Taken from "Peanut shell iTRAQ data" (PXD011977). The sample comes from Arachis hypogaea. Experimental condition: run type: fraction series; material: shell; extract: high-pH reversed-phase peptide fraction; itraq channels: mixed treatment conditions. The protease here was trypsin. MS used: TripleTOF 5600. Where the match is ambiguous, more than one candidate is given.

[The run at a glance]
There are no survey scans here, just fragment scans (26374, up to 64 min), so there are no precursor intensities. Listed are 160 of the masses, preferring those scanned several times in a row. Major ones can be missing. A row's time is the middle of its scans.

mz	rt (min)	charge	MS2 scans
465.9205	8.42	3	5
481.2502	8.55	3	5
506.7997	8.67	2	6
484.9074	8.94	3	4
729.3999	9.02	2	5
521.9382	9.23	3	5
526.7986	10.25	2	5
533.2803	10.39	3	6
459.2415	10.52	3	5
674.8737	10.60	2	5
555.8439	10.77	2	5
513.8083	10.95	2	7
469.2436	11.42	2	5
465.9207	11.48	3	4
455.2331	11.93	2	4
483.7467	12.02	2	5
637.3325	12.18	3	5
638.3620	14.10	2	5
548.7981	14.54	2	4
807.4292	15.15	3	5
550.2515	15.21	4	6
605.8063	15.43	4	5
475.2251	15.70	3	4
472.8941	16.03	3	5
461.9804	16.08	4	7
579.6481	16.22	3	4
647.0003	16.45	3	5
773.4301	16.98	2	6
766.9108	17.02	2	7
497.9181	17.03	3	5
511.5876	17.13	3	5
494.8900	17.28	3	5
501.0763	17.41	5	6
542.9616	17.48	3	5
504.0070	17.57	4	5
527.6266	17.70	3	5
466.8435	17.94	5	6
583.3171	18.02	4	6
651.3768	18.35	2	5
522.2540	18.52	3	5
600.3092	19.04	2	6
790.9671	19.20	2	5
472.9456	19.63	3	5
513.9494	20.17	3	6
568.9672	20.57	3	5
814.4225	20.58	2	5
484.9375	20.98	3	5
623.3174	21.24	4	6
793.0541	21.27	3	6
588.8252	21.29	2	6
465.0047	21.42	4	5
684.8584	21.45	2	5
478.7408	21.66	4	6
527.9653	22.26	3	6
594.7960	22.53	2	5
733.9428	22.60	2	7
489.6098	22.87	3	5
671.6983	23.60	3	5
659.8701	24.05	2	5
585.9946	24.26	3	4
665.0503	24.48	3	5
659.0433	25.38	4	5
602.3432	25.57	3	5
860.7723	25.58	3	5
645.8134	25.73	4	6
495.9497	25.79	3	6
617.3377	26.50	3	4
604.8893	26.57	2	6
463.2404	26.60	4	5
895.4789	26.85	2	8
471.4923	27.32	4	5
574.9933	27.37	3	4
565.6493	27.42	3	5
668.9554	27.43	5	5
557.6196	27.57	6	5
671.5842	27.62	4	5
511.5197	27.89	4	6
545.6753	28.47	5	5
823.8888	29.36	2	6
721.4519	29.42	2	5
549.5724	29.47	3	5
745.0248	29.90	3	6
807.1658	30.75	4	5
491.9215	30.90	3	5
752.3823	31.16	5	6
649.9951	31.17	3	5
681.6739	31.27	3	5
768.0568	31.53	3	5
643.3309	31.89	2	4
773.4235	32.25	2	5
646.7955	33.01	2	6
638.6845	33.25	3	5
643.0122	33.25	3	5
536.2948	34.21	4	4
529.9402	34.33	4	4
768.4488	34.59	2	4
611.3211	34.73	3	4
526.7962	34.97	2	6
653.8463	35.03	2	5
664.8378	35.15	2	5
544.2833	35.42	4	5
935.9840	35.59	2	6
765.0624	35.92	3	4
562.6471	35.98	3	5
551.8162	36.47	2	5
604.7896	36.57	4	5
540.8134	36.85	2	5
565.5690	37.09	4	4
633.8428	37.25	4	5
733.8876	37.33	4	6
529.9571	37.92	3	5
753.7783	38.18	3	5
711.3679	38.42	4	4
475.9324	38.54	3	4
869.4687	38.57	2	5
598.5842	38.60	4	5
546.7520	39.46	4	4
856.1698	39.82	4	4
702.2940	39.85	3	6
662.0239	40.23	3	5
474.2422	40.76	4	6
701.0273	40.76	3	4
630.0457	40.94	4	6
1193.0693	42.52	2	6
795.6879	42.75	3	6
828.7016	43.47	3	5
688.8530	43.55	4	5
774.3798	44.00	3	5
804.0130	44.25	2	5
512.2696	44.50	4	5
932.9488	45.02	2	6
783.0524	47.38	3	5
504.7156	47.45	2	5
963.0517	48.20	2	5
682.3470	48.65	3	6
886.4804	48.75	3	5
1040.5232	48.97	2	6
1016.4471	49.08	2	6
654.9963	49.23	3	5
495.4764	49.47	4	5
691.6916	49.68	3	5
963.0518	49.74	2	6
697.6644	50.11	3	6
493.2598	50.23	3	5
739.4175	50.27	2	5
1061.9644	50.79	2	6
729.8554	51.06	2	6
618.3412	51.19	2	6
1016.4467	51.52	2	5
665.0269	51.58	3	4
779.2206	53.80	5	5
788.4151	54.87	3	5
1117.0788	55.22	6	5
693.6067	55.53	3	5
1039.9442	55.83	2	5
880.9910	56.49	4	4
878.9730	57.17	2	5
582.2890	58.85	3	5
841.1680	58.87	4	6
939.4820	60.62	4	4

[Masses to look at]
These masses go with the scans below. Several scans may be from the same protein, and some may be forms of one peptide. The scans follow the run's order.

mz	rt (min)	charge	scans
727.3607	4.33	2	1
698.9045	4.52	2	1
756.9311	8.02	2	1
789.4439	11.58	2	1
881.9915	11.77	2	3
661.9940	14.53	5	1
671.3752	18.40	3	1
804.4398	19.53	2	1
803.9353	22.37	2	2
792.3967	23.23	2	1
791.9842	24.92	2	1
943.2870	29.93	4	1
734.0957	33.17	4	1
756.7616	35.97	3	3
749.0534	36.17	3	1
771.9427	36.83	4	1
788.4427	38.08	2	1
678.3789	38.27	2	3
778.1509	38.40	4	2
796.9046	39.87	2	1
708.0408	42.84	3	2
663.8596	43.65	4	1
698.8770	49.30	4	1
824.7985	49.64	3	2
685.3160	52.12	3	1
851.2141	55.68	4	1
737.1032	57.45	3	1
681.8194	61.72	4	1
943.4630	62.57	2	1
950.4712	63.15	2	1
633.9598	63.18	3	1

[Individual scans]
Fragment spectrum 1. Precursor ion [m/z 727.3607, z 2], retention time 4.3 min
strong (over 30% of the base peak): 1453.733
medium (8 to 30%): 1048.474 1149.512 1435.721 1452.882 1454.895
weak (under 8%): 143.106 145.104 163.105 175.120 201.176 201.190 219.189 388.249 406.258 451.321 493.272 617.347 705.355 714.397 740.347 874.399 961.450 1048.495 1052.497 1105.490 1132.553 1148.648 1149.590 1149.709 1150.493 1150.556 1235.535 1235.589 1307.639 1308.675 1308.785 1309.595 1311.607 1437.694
Explained peaks: y1 = 175.120, b1 = 406.258, y5 = 617.347, y6 = 714.397, b4 = 740.347, y8 = 961.450, y9 = 1048.474, b7 = 1052.497, prec = 1453.733
Interpretation: [iTRAQ8plex]-TSSC[Carbamidomethyl]PTNINR
Probability: 90%
Protein: Thaumatin-like protein (Ahy_A02g005535, A0A445E7E4)

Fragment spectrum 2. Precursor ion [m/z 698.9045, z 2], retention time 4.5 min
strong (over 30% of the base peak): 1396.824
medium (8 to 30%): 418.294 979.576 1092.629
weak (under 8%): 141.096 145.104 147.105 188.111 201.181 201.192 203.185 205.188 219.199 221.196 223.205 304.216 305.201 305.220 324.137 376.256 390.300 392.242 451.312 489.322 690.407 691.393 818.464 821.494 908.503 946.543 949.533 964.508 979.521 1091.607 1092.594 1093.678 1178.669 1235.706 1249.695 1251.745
Explained peaks: a1 = 390.300, b1 = 418.294, y1 = 451.312, b4 = 690.407, b5 = 818.464, y4 = 821.494, y5 = 908.503, b6 = 946.543, prec = 1396.824
Interpretation: [iTRAQ8plex]-IASNQQK[iTRAQ8plex]
Probability: 90%
Protein: Dolichyl-diphosphooligosaccharide--protein glycosyltransferase subunit 1 (Ahy_A07g034914, A0A445CDB6)

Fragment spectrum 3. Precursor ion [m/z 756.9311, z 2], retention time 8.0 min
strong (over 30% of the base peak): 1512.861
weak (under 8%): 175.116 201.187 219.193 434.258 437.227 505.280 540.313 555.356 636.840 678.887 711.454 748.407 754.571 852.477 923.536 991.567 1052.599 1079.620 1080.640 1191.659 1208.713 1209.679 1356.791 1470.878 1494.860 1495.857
Explained peaks: y1 = 175.116, y10^2+ = 540.313, y5 = 555.356, y6 = 711.454, y10 = 1079.620, prec = 1512.861
Interpretation: [iTRAQ8plex]-EAPAERPILGR
Probability: 90%
Protein: Obg-like ATPase 1 (Ahy_B04g069871, A0A444ZDX5)

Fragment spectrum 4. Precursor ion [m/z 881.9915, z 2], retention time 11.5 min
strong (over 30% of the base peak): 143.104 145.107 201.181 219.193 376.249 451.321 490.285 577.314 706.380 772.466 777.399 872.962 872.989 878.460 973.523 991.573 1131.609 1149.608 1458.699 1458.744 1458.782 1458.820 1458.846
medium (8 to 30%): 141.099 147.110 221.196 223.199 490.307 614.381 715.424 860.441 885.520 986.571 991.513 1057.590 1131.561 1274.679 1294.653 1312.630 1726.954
Explained peaks: b1 = 376.249, y1 = 451.321, b2 = 490.285, b3 = 577.314, y2 = 614.381, b4 = 706.380, y3 = 715.424, y4 = 772.466, b5 = 777.399, b6-18 = 860.441, prec-18^2+ = 872.989, b6 = 878.460, y5 = 885.520, b7-18 = 973.523, y6 = 986.571, b9-18 = 1131.609, b9 = 1149.608, b10-18 = 1294.653
Interpretation: [iTRAQ8plex]-ANSEATLGTYK[iTRAQ8plex]
Probability: 99%
Protein: Fructose-bisphosphate aldolase (Ahy_A07g032979, T2B9M0)

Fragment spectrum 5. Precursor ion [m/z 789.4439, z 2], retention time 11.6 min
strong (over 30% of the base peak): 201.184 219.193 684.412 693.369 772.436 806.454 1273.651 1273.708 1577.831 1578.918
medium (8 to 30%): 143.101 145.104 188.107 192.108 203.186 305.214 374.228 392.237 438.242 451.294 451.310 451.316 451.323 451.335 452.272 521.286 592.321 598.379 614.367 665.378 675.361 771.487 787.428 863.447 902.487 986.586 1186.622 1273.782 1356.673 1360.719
Compared with scan 4, this peptide measures about 185.10 Da lighter. Shared peaks include scan 4's y1 and y6. Shifted by that mass: scan 4's b4 to 521.286 (b2 here), b6 to 693.369 (b4 here).
Explained peaks: tag ion = 305.214, b1 = 392.237, y1 = 451.316, b2 = 521.286, b3 = 592.321, a4 = 665.378, b4-18 = 675.361, b4 = 693.369, b5 = 806.454, y6 = 986.586
Interpretation: [iTRAQ8plex]-SEATLGTYK[iTRAQ8plex]
Probability: 99%
Protein: Fructose-bisphosphate aldolase (Ahy_A07g032979, T2B9M0)

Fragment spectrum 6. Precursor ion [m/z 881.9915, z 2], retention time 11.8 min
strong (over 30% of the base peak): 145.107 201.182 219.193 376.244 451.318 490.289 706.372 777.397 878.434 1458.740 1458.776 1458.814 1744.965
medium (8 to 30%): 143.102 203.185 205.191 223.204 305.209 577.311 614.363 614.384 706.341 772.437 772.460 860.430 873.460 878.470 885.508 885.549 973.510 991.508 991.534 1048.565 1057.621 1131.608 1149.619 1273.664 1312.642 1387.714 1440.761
Same precursor as scan 4 and at about the same time. The peaks in common include scan 4's b1, b2, b4, b5, b9, y1, y2 and y4.
Explained peaks: b1 = 376.244, y1 = 451.318, b2 = 490.289, y2 = 614.384, b4 = 706.372, y4 = 772.460, b5 = 777.397, b6-18 = 860.430, y5 = 885.549, b7-18 = 973.510, b7 = 991.534, b8 = 1048.565, y7 = 1057.621, b9-18 = 1131.608, b9 = 1149.619, y10 = 1387.714
Interpretation: [iTRAQ8plex]-ANSEATLGTYK[iTRAQ8plex]
Probability: 99%
Protein: Fructose-bisphosphate aldolase (Ahy_A07g032979, T2B9M0)

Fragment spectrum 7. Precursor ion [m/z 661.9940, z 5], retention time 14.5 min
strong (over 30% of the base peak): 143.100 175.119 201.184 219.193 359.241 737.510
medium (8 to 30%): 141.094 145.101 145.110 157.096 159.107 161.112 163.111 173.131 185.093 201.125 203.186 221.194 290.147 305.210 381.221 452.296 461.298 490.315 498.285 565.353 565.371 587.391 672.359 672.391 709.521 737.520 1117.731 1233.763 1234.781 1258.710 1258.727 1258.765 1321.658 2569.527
Explained peaks: y1 = 175.119, tag ion = 305.210, y3 = 359.241, b3-18^2+ = 452.296, b3^2+ = 461.298, int(PSITV) = 498.285, y6 = 672.359, a1 = 709.521, b1 = 737.510, b5-18 = 1117.731, b6 = 1234.781, y9 = 1258.727, y19 = 2569.527
Interpretation: [iTRAQ8plex]-K[iTRAQ8plex]PSITVVQGPK[iTRAQ8plex]PGK[iTRAQ8plex]PTDLAR
Probability: 90%
Protein: Clathrin light chain (Ahy_B10g101024, A0A444WYA2)

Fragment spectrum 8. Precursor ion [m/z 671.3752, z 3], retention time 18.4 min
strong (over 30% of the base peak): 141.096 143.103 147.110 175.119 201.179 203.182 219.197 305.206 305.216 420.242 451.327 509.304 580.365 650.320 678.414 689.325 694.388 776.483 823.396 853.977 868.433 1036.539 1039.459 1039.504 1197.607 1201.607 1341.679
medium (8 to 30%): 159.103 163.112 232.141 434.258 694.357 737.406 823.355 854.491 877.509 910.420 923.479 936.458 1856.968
Explained peaks: tag ion = 305.216, y1 = 451.327, y2 = 580.365, b5 = 694.357, y4 = 776.483, b6 = 823.396, b7 = 936.458
Interpretation: [iTRAQ8plex]-GM[Oxidation]AGGELVVTPVEK[iTRAQ8plex] picked at isotope +1
Probability: 75%
Other contenders: other (confidence 25%)
Protein: glutamate synthase (ferredoxin) (Ahy_A06g026891, A0A445CLY7), if the peptide is right

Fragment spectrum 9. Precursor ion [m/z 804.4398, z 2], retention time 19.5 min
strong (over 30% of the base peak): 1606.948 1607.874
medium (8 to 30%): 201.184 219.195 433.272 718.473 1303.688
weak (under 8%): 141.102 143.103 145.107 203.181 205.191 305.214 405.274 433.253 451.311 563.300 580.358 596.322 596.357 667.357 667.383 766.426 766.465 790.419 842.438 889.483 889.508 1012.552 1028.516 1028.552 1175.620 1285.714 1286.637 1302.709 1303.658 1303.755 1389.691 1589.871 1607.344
Explained peaks: tag ion = 305.214, a1 = 405.274, b1 = 433.272, y1 = 451.311, y2 = 580.358, b3 = 667.383, b4 = 766.426, y6 = 1012.552, b6 = 1028.552, y7 = 1175.620, prec = 1607.874
Interpretation: [iTRAQ8plex]-QYAVFDEK[iTRAQ8plex]
Probability: 99%
Protein: Reticulon-like protein (Ahy_A02g009842, A0A445EI82)

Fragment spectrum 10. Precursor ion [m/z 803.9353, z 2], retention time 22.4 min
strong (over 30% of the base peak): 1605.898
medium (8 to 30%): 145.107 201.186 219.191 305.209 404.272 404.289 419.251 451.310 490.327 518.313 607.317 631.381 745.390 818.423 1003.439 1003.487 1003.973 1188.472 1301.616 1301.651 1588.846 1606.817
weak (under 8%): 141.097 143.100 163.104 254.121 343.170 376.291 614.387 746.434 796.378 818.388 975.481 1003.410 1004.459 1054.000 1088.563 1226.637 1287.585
Explained peaks: b1 = 419.251, y1 = 451.310, a2 = 490.327, y2 = 614.387, b4 = 746.434, y5 = 975.481, y6 = 1088.563
Interpretation: [iTRAQ8plex]-NVIDDMYK[iTRAQ8plex] picked at isotope +1
Probability: 85%
Other contenders: other (confidence 15%)
Protein: Long-chain-fatty-acid--CoA ligase (Ahy_A05g024709, A0A445D6G5)

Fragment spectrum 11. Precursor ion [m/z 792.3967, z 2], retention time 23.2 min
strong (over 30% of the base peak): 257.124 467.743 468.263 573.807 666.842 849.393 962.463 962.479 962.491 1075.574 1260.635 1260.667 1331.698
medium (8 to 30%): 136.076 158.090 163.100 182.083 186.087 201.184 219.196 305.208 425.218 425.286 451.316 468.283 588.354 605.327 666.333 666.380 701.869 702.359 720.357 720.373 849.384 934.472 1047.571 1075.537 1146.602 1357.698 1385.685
Explained peaks: imm Y = 136.076, y1 = 182.083, int(AN) = 186.087, int(ANA) = 257.124, b1 = 468.283, b7^2+ = 573.807, b2 = 605.327, b10^2+ = 701.869, b3-18 = 702.359, b3 = 720.357, b4 = 849.393, y9-17 = 962.463, b5 = 962.491, b6 = 1075.574, b7 = 1146.602, b8 = 1260.667, b9 = 1331.698, b10-17 = 1385.685
Interpretation: [iTRAQ8plex]-YHDELIANAAY
Probability: 99%
Protein: Fructose-bisphosphate aldolase (Ahy_A07g032979, T2B9M0)

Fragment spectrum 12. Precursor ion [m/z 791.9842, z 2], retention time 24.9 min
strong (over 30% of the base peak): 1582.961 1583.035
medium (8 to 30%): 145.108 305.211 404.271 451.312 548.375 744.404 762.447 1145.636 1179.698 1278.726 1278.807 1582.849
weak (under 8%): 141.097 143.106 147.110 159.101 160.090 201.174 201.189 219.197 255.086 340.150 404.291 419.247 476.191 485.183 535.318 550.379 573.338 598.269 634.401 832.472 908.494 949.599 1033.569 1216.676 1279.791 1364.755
Explained peaks: tag ion = 305.211, b1 = 404.271, y1 = 451.312, b2 = 535.318, y2 = 550.379, b3 = 634.401, b4 = 762.447, y6 = 949.599, y8 = 1179.698, prec = 1582.961
Interpretation: [iTRAQ8plex]-VMVQSLAVK[iTRAQ8plex]
Probability: 90%
Protein: Dolichyl-diphosphooligosaccharide--protein glycosyltransferase subunit 1 (Ahy_A07g034914, A0A445CDB6)

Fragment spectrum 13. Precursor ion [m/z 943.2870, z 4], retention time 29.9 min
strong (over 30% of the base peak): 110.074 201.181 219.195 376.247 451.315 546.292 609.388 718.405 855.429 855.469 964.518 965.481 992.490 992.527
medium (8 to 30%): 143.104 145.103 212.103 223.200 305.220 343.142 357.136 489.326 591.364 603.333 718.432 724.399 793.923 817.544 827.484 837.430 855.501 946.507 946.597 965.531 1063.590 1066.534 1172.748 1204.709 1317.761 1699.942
Explained peaks: imm H = 110.074, int(PN) = 212.103, int(PNM) = 343.142, b1 = 376.247, y1 = 451.315, b2 = 489.326, b7^2+ = 546.292, y3 = 609.388, b4 = 718.405, b12-18^2+ = 793.923, b5 = 855.469, y7 = 965.531, b6 = 992.527, b9 = 1317.761, b13-18 = 1699.942
Interpretation: [iTRAQ8plex]-ALNDHHVLLEGTLLK[iTRAQ8plex]PNMVTPGSDSAK[iTRAQ8plex]
Probability: 90%
Protein: Fructose-bisphosphate aldolase (Ahy_A07g032979, T2B9M0)

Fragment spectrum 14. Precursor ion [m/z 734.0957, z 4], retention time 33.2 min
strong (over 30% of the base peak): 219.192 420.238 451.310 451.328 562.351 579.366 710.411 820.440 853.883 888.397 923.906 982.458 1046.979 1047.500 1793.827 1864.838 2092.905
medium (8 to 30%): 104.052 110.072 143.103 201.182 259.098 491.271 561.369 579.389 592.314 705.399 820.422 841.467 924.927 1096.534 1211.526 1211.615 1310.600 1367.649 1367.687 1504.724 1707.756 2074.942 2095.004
Explained peaks: imm M = 104.052, imm H = 110.072, b1 = 420.238, y1 = 451.310, b2 = 491.271, y2-17 = 562.351, y2 = 579.366, b3 = 592.314, b4 = 705.399, y3 = 710.411, b5 = 820.440, y4 = 841.467, b13^2+ = 853.883, b14-18^2+ = 888.397, b15-18^2+ = 923.906, b16^2+ = 982.458, b17^2+ = 1046.979, b7 = 1096.534, b10 = 1367.649, b11 = 1504.724, b14 = 1793.827, b15 = 1864.838, b17-18 = 2074.942, b17 = 2092.905
Interpretation: [iTRAQ8plex]-DATIDFEDVGHSDSAVEMMQK[iTRAQ8plex]
Probability: 99%
Protein: Cytochrome b5 heme-binding domain-containing protein (Ahy_A02g009698, A0A445EHT4)

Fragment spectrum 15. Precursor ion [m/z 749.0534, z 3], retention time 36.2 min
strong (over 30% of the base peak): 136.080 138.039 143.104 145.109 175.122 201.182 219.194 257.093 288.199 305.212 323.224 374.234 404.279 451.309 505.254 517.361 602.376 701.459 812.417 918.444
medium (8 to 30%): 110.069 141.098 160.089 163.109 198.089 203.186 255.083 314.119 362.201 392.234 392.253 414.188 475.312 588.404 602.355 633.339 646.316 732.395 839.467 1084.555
Explained peaks: y1 = 175.122, y2 = 288.199, tag ion = 305.212, b3 = 602.376, b4 = 701.459, y6 = 812.417, y9 = 1084.555
Interpretation: [iTRAQ8plex]-SPLVSGASTGSGQYFVDLR
Probability: 90%
Protein: Peptidase A1 domain-containing protein (Ahy_A05g022186, A0A445CZT6)

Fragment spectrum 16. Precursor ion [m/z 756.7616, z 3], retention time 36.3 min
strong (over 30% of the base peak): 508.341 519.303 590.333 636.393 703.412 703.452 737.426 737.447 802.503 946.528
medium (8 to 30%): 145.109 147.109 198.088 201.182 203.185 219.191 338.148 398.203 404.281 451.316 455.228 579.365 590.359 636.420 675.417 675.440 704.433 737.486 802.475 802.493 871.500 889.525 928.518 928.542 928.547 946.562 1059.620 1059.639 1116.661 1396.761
Explained peaks: b1 = 404.281, y1 = 451.316, y2 = 508.341, b2 = 519.303, y3 = 579.365, y4 = 636.393, y5 = 737.447, b5 = 802.493, b6 = 889.525, b7-18 = 928.542, b7 = 946.562, b8 = 1059.639, b9 = 1116.661
Interpretation: [iTRAQ8plex]-VDALVSGIGTGGTVTGAGK[iTRAQ8plex]
Probability: 99%
Protein: Cysteine synthase (Ahy_A09g044323, A0A445BK32)

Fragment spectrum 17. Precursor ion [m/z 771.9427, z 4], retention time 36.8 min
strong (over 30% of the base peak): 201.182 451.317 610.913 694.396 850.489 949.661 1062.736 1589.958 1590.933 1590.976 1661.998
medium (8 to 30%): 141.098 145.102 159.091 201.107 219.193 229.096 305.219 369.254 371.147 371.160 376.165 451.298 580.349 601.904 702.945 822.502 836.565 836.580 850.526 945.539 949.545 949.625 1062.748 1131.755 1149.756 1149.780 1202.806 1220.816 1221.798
Explained peaks: b1^2+ = 369.254, int(PMF) = 376.165, y1 = 451.317, y2 = 580.349, b6-18^2+ = 601.904, b6^2+ = 610.913, y3 = 694.396, b8^2+ = 702.945, b11-18^2+ = 822.502, b2 = 836.580, y5 = 850.489, b13^2+ = 945.539, y6 = 949.545, b3 = 949.661, b4 = 1062.748, b5-18 = 1131.755, b5 = 1149.780, b6-18 = 1202.806, b6 = 1220.816, b10 = 1590.976, b11 = 1661.998
Interpretation: [iTRAQ8plex]-K[iTRAQ8plex]VIISAPSADAPMFVVGVNEK[iTRAQ8plex]
Probability: 99%
Protein: Glyceraldehyde-3-phosphate dehydrogenase (Ahy_B08g090770, A0A444Y0K0)

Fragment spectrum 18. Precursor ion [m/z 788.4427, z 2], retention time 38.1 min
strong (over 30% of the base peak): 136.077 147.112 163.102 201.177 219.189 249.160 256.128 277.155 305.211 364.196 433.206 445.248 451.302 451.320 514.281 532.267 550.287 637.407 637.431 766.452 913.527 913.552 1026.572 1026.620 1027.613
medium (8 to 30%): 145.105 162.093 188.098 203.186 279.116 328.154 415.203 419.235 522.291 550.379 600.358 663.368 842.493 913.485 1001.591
Explained peaks: imm Y = 136.077, a2 = 249.160, b2 = 277.155, tag ion = 305.211, b4-18 = 433.206, y1 = 451.320, a5 = 522.291, b5-18 = 532.267, b5 = 550.287, y2 = 550.379, y3 = 637.407, b6 = 663.368, y4 = 766.452, y5 = 913.527, y6 = 1026.620
Interpretation: YLSSVLFESVK[iTRAQ8plex]
Probability: 99%
Protein: Cysteine synthase (Ahy_A09g044323, A0A445BK32)

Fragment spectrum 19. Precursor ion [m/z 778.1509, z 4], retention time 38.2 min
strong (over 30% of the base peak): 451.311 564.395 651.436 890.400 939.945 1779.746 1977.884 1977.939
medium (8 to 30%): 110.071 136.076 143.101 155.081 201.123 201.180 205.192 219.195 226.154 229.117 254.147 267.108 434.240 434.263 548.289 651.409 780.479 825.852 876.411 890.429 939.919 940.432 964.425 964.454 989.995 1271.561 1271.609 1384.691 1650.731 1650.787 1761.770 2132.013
Explained peaks: imm H = 110.071, imm Y = 136.076, int(PG) = 155.081, int(SL) = 201.123, int(EV) = 229.117, int(EH) = 267.108, b1 = 434.263, y1 = 451.311, b2 = 548.289, y2 = 564.395, y3 = 651.436, y4 = 780.479, b13^2+ = 890.400, b14^2+ = 939.945, b6 = 964.454, b9 = 1271.561, b12 = 1650.731, b13-18 = 1761.770, b15 = 1977.939, b17 = 2132.013
Interpretation: [iTRAQ8plex]-ENTEGEYSGLEHEVVPGVVESLK[iTRAQ8plex]
Probability: 99%
Protein: Isopropylmalate dehydrogenase-like domain-containing protein (Ahy_B07g088947, A0A444YFZ8)

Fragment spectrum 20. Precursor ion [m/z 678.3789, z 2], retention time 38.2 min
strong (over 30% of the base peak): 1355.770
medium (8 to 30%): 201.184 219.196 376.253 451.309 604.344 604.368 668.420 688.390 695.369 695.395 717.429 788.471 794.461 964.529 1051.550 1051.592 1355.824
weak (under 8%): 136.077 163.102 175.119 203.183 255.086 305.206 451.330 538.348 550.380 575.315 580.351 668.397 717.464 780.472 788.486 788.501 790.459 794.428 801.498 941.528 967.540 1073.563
Explained peaks: imm Y = 136.077, y1 = 175.119, y5 = 575.315, b3 = 668.397, y6 = 688.390, y7 = 801.498, y8 = 964.529, b6 = 967.540
Interpretation: [iTRAQ8plex]-SYILGELTR
Probability: 90%
Protein: Long-chain-fatty-acid--CoA ligase (Ahy_A05g024709, A0A445D6G5)

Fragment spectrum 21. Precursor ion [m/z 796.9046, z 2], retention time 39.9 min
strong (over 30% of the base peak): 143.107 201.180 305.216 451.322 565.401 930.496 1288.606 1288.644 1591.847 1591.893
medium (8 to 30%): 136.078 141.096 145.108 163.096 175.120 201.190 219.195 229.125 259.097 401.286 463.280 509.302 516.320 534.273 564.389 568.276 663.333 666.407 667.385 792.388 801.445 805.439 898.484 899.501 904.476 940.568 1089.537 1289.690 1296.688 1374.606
Explained peaks: y1 = 175.120, tag ion = 305.216, y3 = 401.286, y4 = 516.320, b3 = 663.333, b4 = 792.388, y7 = 801.445, y8 = 930.496
Interpretation: [iTRAQ8plex]-WGDEGLDDIIR
Probability: 90%
Protein: Gfo/Idh/MocA-like oxidoreductase N-terminal domain-containing protein (Ahy_B03g066648, A0A445A4K3)

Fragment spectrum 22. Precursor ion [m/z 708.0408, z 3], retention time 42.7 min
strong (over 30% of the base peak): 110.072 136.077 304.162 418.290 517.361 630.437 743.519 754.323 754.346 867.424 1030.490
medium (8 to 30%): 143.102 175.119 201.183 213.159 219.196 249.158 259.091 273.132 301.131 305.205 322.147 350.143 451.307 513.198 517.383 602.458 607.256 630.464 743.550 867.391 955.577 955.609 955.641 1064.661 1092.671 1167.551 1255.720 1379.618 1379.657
Explained peaks: imm H = 110.072, imm Y = 136.077, y1 = 175.119, int(VI) = 213.159, int(HY-28) = 273.132, int(HY) = 301.131, y2 = 304.162, int(PDH) = 350.143, b1 = 418.290, b2 = 517.361, a3 = 602.458, b3 = 630.437, b4 = 743.519, y6 = 754.346, y7 = 867.424, b6 = 955.609, y8 = 1030.490, b7 = 1092.671, y9 = 1167.551, b8 = 1255.720, y11 = 1379.618
Interpretation: [iTRAQ8plex]-LVIIPDHYIFTSDER
Probability: 99%
Protein: Aconitase/3-isopropylmalate dehydratase large subunit alpha/beta/alpha domain-containing protein (Ahy_A08g041269, A0A445C252)

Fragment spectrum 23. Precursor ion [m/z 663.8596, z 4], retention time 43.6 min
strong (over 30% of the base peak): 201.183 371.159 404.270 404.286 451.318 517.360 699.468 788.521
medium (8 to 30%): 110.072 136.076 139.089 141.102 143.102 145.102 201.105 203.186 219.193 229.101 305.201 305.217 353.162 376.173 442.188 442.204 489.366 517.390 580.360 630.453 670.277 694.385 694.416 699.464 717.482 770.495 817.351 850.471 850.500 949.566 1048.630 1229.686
Relative to scan 17, this peptide measures about 432.33 Da lighter. Shared peaks include that scan's y1, y2, y5 and y6. Moved by the same mass: scan 17's b11 to 1229.686 (b10 here).
Explained peaks: int(PM-28) = 201.105, int(PM) = 229.101, int(PSAD) = 371.159, b1 = 404.286, y1 = 451.318, a2 = 489.366, b2 = 517.360, y2 = 580.360, b3 = 630.453, y3 = 694.416, b4-18 = 699.468, b4 = 717.482, b5-18 = 770.495, b5 = 788.521, y5 = 850.500, y6 = 949.566, y7 = 1048.630, b10 = 1229.686
Interpretation: [iTRAQ8plex]-VIISAPSADAPMFVVGVNEK[iTRAQ8plex]
Probability: 99%
Protein: Glyceraldehyde-3-phosphate dehydrogenase (Ahy_B08g090770, A0A444Y0K0)

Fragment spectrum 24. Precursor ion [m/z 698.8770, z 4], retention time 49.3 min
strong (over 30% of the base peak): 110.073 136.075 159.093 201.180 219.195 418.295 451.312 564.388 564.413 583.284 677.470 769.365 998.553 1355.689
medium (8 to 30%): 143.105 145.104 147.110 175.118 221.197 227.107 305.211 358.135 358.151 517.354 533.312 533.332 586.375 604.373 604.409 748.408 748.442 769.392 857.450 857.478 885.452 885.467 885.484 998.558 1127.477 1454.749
Explained peaks: imm H = 110.073, tag ion = 305.211, b1 = 418.295, y1 = 451.312, b2 = 533.332, y2 = 564.413, y3 = 677.470, b4 = 748.408, a5 = 857.478, b13-18^2+ = 885.452, b5 = 885.467, b6 = 998.558, b9 = 1355.689, b10 = 1454.749
Interpretation: [iTRAQ8plex]-LDTNHLPEMVFGENTLILK[iTRAQ8plex]
Probability: 99%
Protein: TIP41-like protein (Ahy_B09g099986, A0A444XWF1)

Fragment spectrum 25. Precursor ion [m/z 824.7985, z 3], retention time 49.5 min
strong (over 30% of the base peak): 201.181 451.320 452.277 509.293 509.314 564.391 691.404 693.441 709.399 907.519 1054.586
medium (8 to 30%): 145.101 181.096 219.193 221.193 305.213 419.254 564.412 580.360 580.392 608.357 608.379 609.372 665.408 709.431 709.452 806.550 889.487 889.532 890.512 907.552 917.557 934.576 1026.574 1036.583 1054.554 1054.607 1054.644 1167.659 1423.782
Explained peaks: tag ion = 305.213, y1 = 451.320, b1 = 452.277, b2 = 509.293, y2 = 564.412, b3 = 608.379, b4-18 = 691.404, y3 = 693.441, b4 = 709.431, b6 = 907.519, y5-17 = 917.557, y5 = 934.576, b7-18 = 1036.583, b7 = 1054.586, b8 = 1167.659, b11 = 1423.782
Interpretation: [iTRAQ8plex]-FGVTPTFLANADQLEIK[iTRAQ8plex]
Probability: 99%
Protein: glutamate synthase (ferredoxin) (Ahy_A06g026891, A0A445CLY7)

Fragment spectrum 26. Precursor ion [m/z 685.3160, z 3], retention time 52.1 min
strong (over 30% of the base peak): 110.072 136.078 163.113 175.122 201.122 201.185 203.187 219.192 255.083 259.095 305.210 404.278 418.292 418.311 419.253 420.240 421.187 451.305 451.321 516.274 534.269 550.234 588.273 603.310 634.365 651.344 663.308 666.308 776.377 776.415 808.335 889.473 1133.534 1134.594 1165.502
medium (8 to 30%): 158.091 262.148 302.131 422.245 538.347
Explained peaks: y1-17 = 158.091, y1 = 175.122, tag ion = 305.210, b1 = 420.240, y3 = 421.187, b2-18 = 516.274, y4 = 550.234, y5 = 663.308, a3 = 666.308, y7 = 889.473, y9 = 1133.534, b7 = 1165.502
Interpretation: [iTRAQ8plex]-DNC[Carbamidomethyl]NIEDILLEMDR
Probability: 90%
Protein: a variant or close relative of Methyltransferase (Ahy_B03g062566, A0A444ZUP3)

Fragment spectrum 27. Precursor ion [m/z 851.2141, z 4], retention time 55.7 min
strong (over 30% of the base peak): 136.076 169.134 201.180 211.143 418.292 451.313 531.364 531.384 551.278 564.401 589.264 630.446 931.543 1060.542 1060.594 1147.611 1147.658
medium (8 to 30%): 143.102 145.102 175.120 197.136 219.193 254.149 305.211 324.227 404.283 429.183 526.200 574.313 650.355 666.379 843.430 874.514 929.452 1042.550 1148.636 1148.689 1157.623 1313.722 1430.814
Explained peaks: imm Y = 136.076, int(PL) = 211.143, int(PVG) = 254.149, tag ion = 305.211, int(PLI) = 324.227, b1 = 418.292, y1 = 451.313, b2 = 531.384, y2 = 564.401, y7^2+ = 574.313, b3 = 630.446, b5 = 874.514, b6 = 931.543, b7 = 1060.594, y7 = 1147.658, b8 = 1157.623, b10 = 1313.722, y10 = 1430.814
Interpretation: [iTRAQ8plex]-LLVEDGEPVGYGDPLIAVLPSFHDIK[iTRAQ8plex]
Probability: 90%
Protein: Lipoyl-binding domain-containing protein (Ahy_B10g102348, A0A444X1X5)

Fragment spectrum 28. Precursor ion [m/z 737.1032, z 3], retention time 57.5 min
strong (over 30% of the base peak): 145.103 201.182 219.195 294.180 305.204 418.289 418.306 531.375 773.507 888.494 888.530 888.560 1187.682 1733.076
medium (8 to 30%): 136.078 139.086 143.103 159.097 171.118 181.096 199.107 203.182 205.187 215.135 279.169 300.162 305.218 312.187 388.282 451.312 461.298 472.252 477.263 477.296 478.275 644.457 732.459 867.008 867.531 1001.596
Explained peaks: y2 = 279.169, b1 = 418.289, y4 = 477.263, b2 = 531.375, b3 = 644.457, b4 = 773.507, b5 = 888.530, b6 = 1001.596, b8 = 1187.682, b10 = 1733.076
Interpretation: [iTRAQ8plex]-LLIEDIGELK[iTRAQ8plex]PTIF
Probability: 99%
Protein: Long-chain-fatty-acid--CoA ligase (Ahy_A05g024709, A0A445D6G5)

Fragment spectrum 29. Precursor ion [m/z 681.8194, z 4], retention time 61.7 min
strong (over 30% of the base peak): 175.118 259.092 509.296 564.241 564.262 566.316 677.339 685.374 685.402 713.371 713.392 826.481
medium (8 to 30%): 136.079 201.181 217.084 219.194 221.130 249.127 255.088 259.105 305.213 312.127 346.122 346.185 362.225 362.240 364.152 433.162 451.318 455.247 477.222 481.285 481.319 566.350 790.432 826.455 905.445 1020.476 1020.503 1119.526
Explained peaks: y1 = 175.118, int(EE) = 259.092, tag ion = 305.213, int(SEE) = 346.122, y3 = 346.185, b1 = 362.240, int(TFD) = 364.152, y4 = 477.222, b2 = 509.296, y5 = 564.262, b3 = 566.316, y6 = 677.339, b4 = 713.392, y7 = 790.432, b5 = 826.481, y8 = 905.445, y9 = 1020.476, y10 = 1119.526
Interpretation: [iTRAQ8plex]-GFGFITFDSEEAVDDLLSMGNR
Probability: 99%
Protein: RRM domain-containing protein (Ahy_B05g074493, A0A444YZ31)

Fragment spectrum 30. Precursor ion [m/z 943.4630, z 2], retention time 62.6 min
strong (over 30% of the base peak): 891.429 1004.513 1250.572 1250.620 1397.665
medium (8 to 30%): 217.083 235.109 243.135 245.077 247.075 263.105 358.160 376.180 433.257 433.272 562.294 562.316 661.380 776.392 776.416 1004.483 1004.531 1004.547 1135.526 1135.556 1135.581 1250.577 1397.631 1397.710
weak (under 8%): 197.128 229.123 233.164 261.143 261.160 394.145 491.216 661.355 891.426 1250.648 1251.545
Explained peaks: y2-18 = 243.135, y2 = 261.143, y3-18 = 358.160, b1 = 433.272, b2 = 562.316, b3 = 661.380, b4 = 776.416, b5 = 891.429, b6 = 1004.513, b7 = 1135.556, b8 = 1250.577, b9 = 1397.665
Interpretation: [iTRAQ8plex]-QEVDDLMDFIDEI
Probability: 99%
Protein: Dolichyl-diphosphooligosaccharide--protein glycosyltransferase subunit 1 (Ahy_A07g034914, A0A445CDB6)

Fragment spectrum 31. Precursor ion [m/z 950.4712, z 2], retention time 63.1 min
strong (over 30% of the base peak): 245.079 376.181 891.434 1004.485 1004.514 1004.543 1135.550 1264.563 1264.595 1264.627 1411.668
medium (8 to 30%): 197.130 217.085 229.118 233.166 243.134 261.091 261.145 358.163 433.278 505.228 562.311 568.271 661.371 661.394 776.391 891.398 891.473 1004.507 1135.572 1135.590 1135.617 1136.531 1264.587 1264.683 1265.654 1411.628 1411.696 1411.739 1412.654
Explained peaks: int(EV) = 229.118, y2-18 = 243.134, int(ME) = 261.091, y2 = 261.145, y3-18 = 358.163, b1 = 433.278, int(EFID) = 505.228, b2 = 562.311, b3 = 661.371, b4 = 776.391, b5 = 891.434, b6 = 1004.514, b7 = 1135.550, b8 = 1264.595, b9 = 1411.668
Interpretation: [iTRAQ8plex]-QEVDDLMEFIDEI
Probability: 99%
Protein: a variant or close relative of Dolichyl-diphosphooligosaccharide--protein glycosyltransferase subunit 1 (Ahy_A07g034914, A0A445CDB6)

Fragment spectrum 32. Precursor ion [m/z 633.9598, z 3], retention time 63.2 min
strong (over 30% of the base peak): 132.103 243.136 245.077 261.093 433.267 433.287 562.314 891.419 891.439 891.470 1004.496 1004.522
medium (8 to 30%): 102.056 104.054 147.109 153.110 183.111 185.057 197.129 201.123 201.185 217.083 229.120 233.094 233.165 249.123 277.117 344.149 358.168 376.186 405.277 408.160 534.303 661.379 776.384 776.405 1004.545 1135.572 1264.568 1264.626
The same neutral mass as scan 31, at another charge and at about the same time. Shared peaks include scan 31's b1, b2, b3, b4, b5, b6 and b7.
Explained peaks: imm E = 102.056, imm M = 104.054, y1 = 132.103, int(EV-28) = 201.123, int(DE-28) = 217.083, int(EV) = 229.120, int(ME-28) = 233.094, y2-18 = 243.136, int(DE) = 245.077, int(EF-28) = 249.123, int(ME) = 261.093, int(EF) = 277.117, int(EVD) = 344.149, y3-18 = 358.168, int(FID) = 376.186, a1 = 405.277, int(MEF) = 408.160, b1 = 433.267, b2 = 562.314, b3 = 661.379, b4 = 776.405, b5 = 891.439, b6 = 1004.522, b7 = 1135.572, b8 = 1264.626
Interpretation: [iTRAQ8plex]-QEVDDLMEFIDEI
Probability: 99%
Protein: a variant or close relative of Dolichyl-diphosphooligosaccharide--protein glycosyltransferase subunit 1 (Ahy_A07g034914, A0A445CDB6)

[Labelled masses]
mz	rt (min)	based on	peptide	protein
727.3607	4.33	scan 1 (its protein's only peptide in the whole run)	[iTRAQ8plex]-TSSC[Carbamidomethyl]PTNINR	Thaumatin-like protein (A0A445E7E4) (rests on one peptide)
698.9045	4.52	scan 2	[iTRAQ8plex]-IASNQQK[iTRAQ8plex]	Dolichyl-diphosphooligosaccharide--protein glycosyltransferase subunit 1 (A0A445CDB6)
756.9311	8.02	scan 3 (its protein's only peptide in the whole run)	[iTRAQ8plex]-EAPAERPILGR	Obg-like ATPase 1 (A0A444ZDX5) (rests on one peptide)
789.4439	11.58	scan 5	[iTRAQ8plex]-SEATLGTYK[iTRAQ8plex]	Fructose-bisphosphate aldolase (T2B9M0)
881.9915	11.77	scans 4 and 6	[iTRAQ8plex]-ANSEATLGTYK[iTRAQ8plex]	Fructose-bisphosphate aldolase (T2B9M0)
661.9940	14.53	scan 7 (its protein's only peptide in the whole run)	[iTRAQ8plex]-K[iTRAQ8plex]PSITVVQGPK[iTRAQ8plex]PGK[iTRAQ8plex]PTDLAR	Clathrin light chain (A0A444WYA2) (rests on one peptide)
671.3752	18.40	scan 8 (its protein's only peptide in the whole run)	[iTRAQ8plex]-GM[Oxidation]AGGELVVTPVEK[iTRAQ8plex] picked at isotope +1 (uncertain)	glutamate synthase (ferredoxin) (A0A445CLY7), if the peptide is right (rests on one peptide)
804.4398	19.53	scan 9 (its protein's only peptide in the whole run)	[iTRAQ8plex]-QYAVFDEK[iTRAQ8plex]	Reticulon-like protein (A0A445EI82) (rests on one peptide)
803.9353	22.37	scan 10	[iTRAQ8plex]-NVIDDMYK[iTRAQ8plex] picked at isotope +1	Long-chain-fatty-acid--CoA ligase (A0A445D6G5)
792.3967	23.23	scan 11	[iTRAQ8plex]-YHDELIANAAY	Fructose-bisphosphate aldolase (T2B9M0)
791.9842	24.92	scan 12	[iTRAQ8plex]-VMVQSLAVK[iTRAQ8plex]	Dolichyl-diphosphooligosaccharide--protein glycosyltransferase subunit 1 (A0A445CDB6)
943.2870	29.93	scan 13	[iTRAQ8plex]-ALNDHHVLLEGTLLK[iTRAQ8plex]PNMVTPGSDSAK[iTRAQ8plex]	Fructose-bisphosphate aldolase (T2B9M0)
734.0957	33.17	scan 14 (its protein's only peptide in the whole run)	[iTRAQ8plex]-DATIDFEDVGHSDSAVEMMQK[iTRAQ8plex]	Cytochrome b5 heme-binding domain-containing protein (A0A445EHT4) (rests on one peptide)
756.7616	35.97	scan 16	[iTRAQ8plex]-VDALVSGIGTGGTVTGAGK[iTRAQ8plex]	Cysteine synthase (A0A445BK32)
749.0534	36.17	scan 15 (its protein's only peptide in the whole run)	[iTRAQ8plex]-SPLVSGASTGSGQYFVDLR	Peptidase A1 domain-containing protein (A0A445CZT6) (rests on one peptide)
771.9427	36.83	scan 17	[iTRAQ8plex]-K[iTRAQ8plex]VIISAPSADAPMFVVGVNEK[iTRAQ8plex]	Glyceraldehyde-3-phosphate dehydrogenase (A0A444Y0K0)
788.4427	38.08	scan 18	YLSSVLFESVK[iTRAQ8plex]	Cysteine synthase (A0A445BK32)
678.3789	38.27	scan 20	[iTRAQ8plex]-SYILGELTR	Long-chain-fatty-acid--CoA ligase (A0A445D6G5)
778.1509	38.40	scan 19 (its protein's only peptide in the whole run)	[iTRAQ8plex]-ENTEGEYSGLEHEVVPGVVESLK[iTRAQ8plex]	Isopropylmalate dehydrogenase-like domain-containing protein (A0A444YFZ8) (rests on one peptide)
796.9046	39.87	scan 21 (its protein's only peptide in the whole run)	[iTRAQ8plex]-WGDEGLDDIIR	Gfo/Idh/MocA-like oxidoreductase N-terminal domain-containing protein (A0A445A4K3) (rests on one peptide)
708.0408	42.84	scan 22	[iTRAQ8plex]-LVIIPDHYIFTSDER	Aconitase/3-isopropylmalate dehydratase large subunit alpha/beta/alpha domain-containing protein (A0A445C252)
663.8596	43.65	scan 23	[iTRAQ8plex]-VIISAPSADAPMFVVGVNEK[iTRAQ8plex]	Glyceraldehyde-3-phosphate dehydrogenase (A0A444Y0K0)
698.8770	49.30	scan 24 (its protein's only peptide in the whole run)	[iTRAQ8plex]-LDTNHLPEMVFGENTLILK[iTRAQ8plex]	TIP41-like protein (A0A444XWF1) (rests on one peptide)
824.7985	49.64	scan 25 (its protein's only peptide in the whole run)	[iTRAQ8plex]-FGVTPTFLANADQLEIK[iTRAQ8plex]	glutamate synthase (ferredoxin) (A0A445CLY7) (rests on one peptide)
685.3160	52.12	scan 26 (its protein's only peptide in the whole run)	[iTRAQ8plex]-DNC[Carbamidomethyl]NIEDILLEMDR	a variant or close relative of Methyltransferase (A0A444ZUP3) (rests on one peptide)
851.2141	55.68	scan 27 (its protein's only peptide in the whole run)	[iTRAQ8plex]-LLVEDGEPVGYGDPLIAVLPSFHDIK[iTRAQ8plex]	Lipoyl-binding domain-containing protein (A0A444X1X5) (rests on one peptide)
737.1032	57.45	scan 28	[iTRAQ8plex]-LLIEDIGELK[iTRAQ8plex]PTIF	Long-chain-fatty-acid--CoA ligase (A0A445D6G5)
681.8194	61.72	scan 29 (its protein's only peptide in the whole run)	[iTRAQ8plex]-GFGFITFDSEEAVDDLLSMGNR	RRM domain-containing protein (A0A444YZ31) (rests on one peptide)
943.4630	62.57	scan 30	[iTRAQ8plex]-QEVDDLMDFIDEI	Dolichyl-diphosphooligosaccharide--protein glycosyltransferase subunit 1 (A0A445CDB6)
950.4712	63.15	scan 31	[iTRAQ8plex]-QEVDDLMEFIDEI	a variant or close relative of Dolichyl-diphosphooligosaccharide--protein glycosyltransferase subunit 1 (A0A445CDB6)
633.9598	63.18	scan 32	[iTRAQ8plex]-QEVDDLMEFIDEI	a variant or close relative of Dolichyl-diphosphooligosaccharide--protein glycosyltransferase subunit 1 (A0A445CDB6)

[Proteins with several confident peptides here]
- Scans 2, 12, 30, 31 and 32: 4 peptides of Dolichyl-diphosphooligosaccharide--protein glycosyltransferase subunit 1 (Ahy_A07g034914, A0A445CDB6) or of its close relatives.
- Scans 4, 5, 6, 11 and 13: 4 peptides of Fructose-bisphosphate aldolase (Ahy_A07g032979, T2B9M0). These scans cover residues 8-18, 211-237 and 328-338 of its 358 residues.
- Scans 10, 20 and 28: 3 peptides of Long-chain-fatty-acid--CoA ligase (Ahy_A05g024709, A0A445D6G5). These scans cover residues 317-330, 605-613 and 660-667 of its 674 residues.
- Scans 16 and 18: 2 peptides of Cysteine synthase (Ahy_A09g044323, A0A445BK32). These scans cover residues 176-194 and 305-315 of its 325 residues.
- Scans 17 and 23: 2 peptides of Glyceraldehyde-3-phosphate dehydrogenase (Ahy_B08g090770, A0A444Y0K0). These scans cover residues 125-145 of its 345 residues.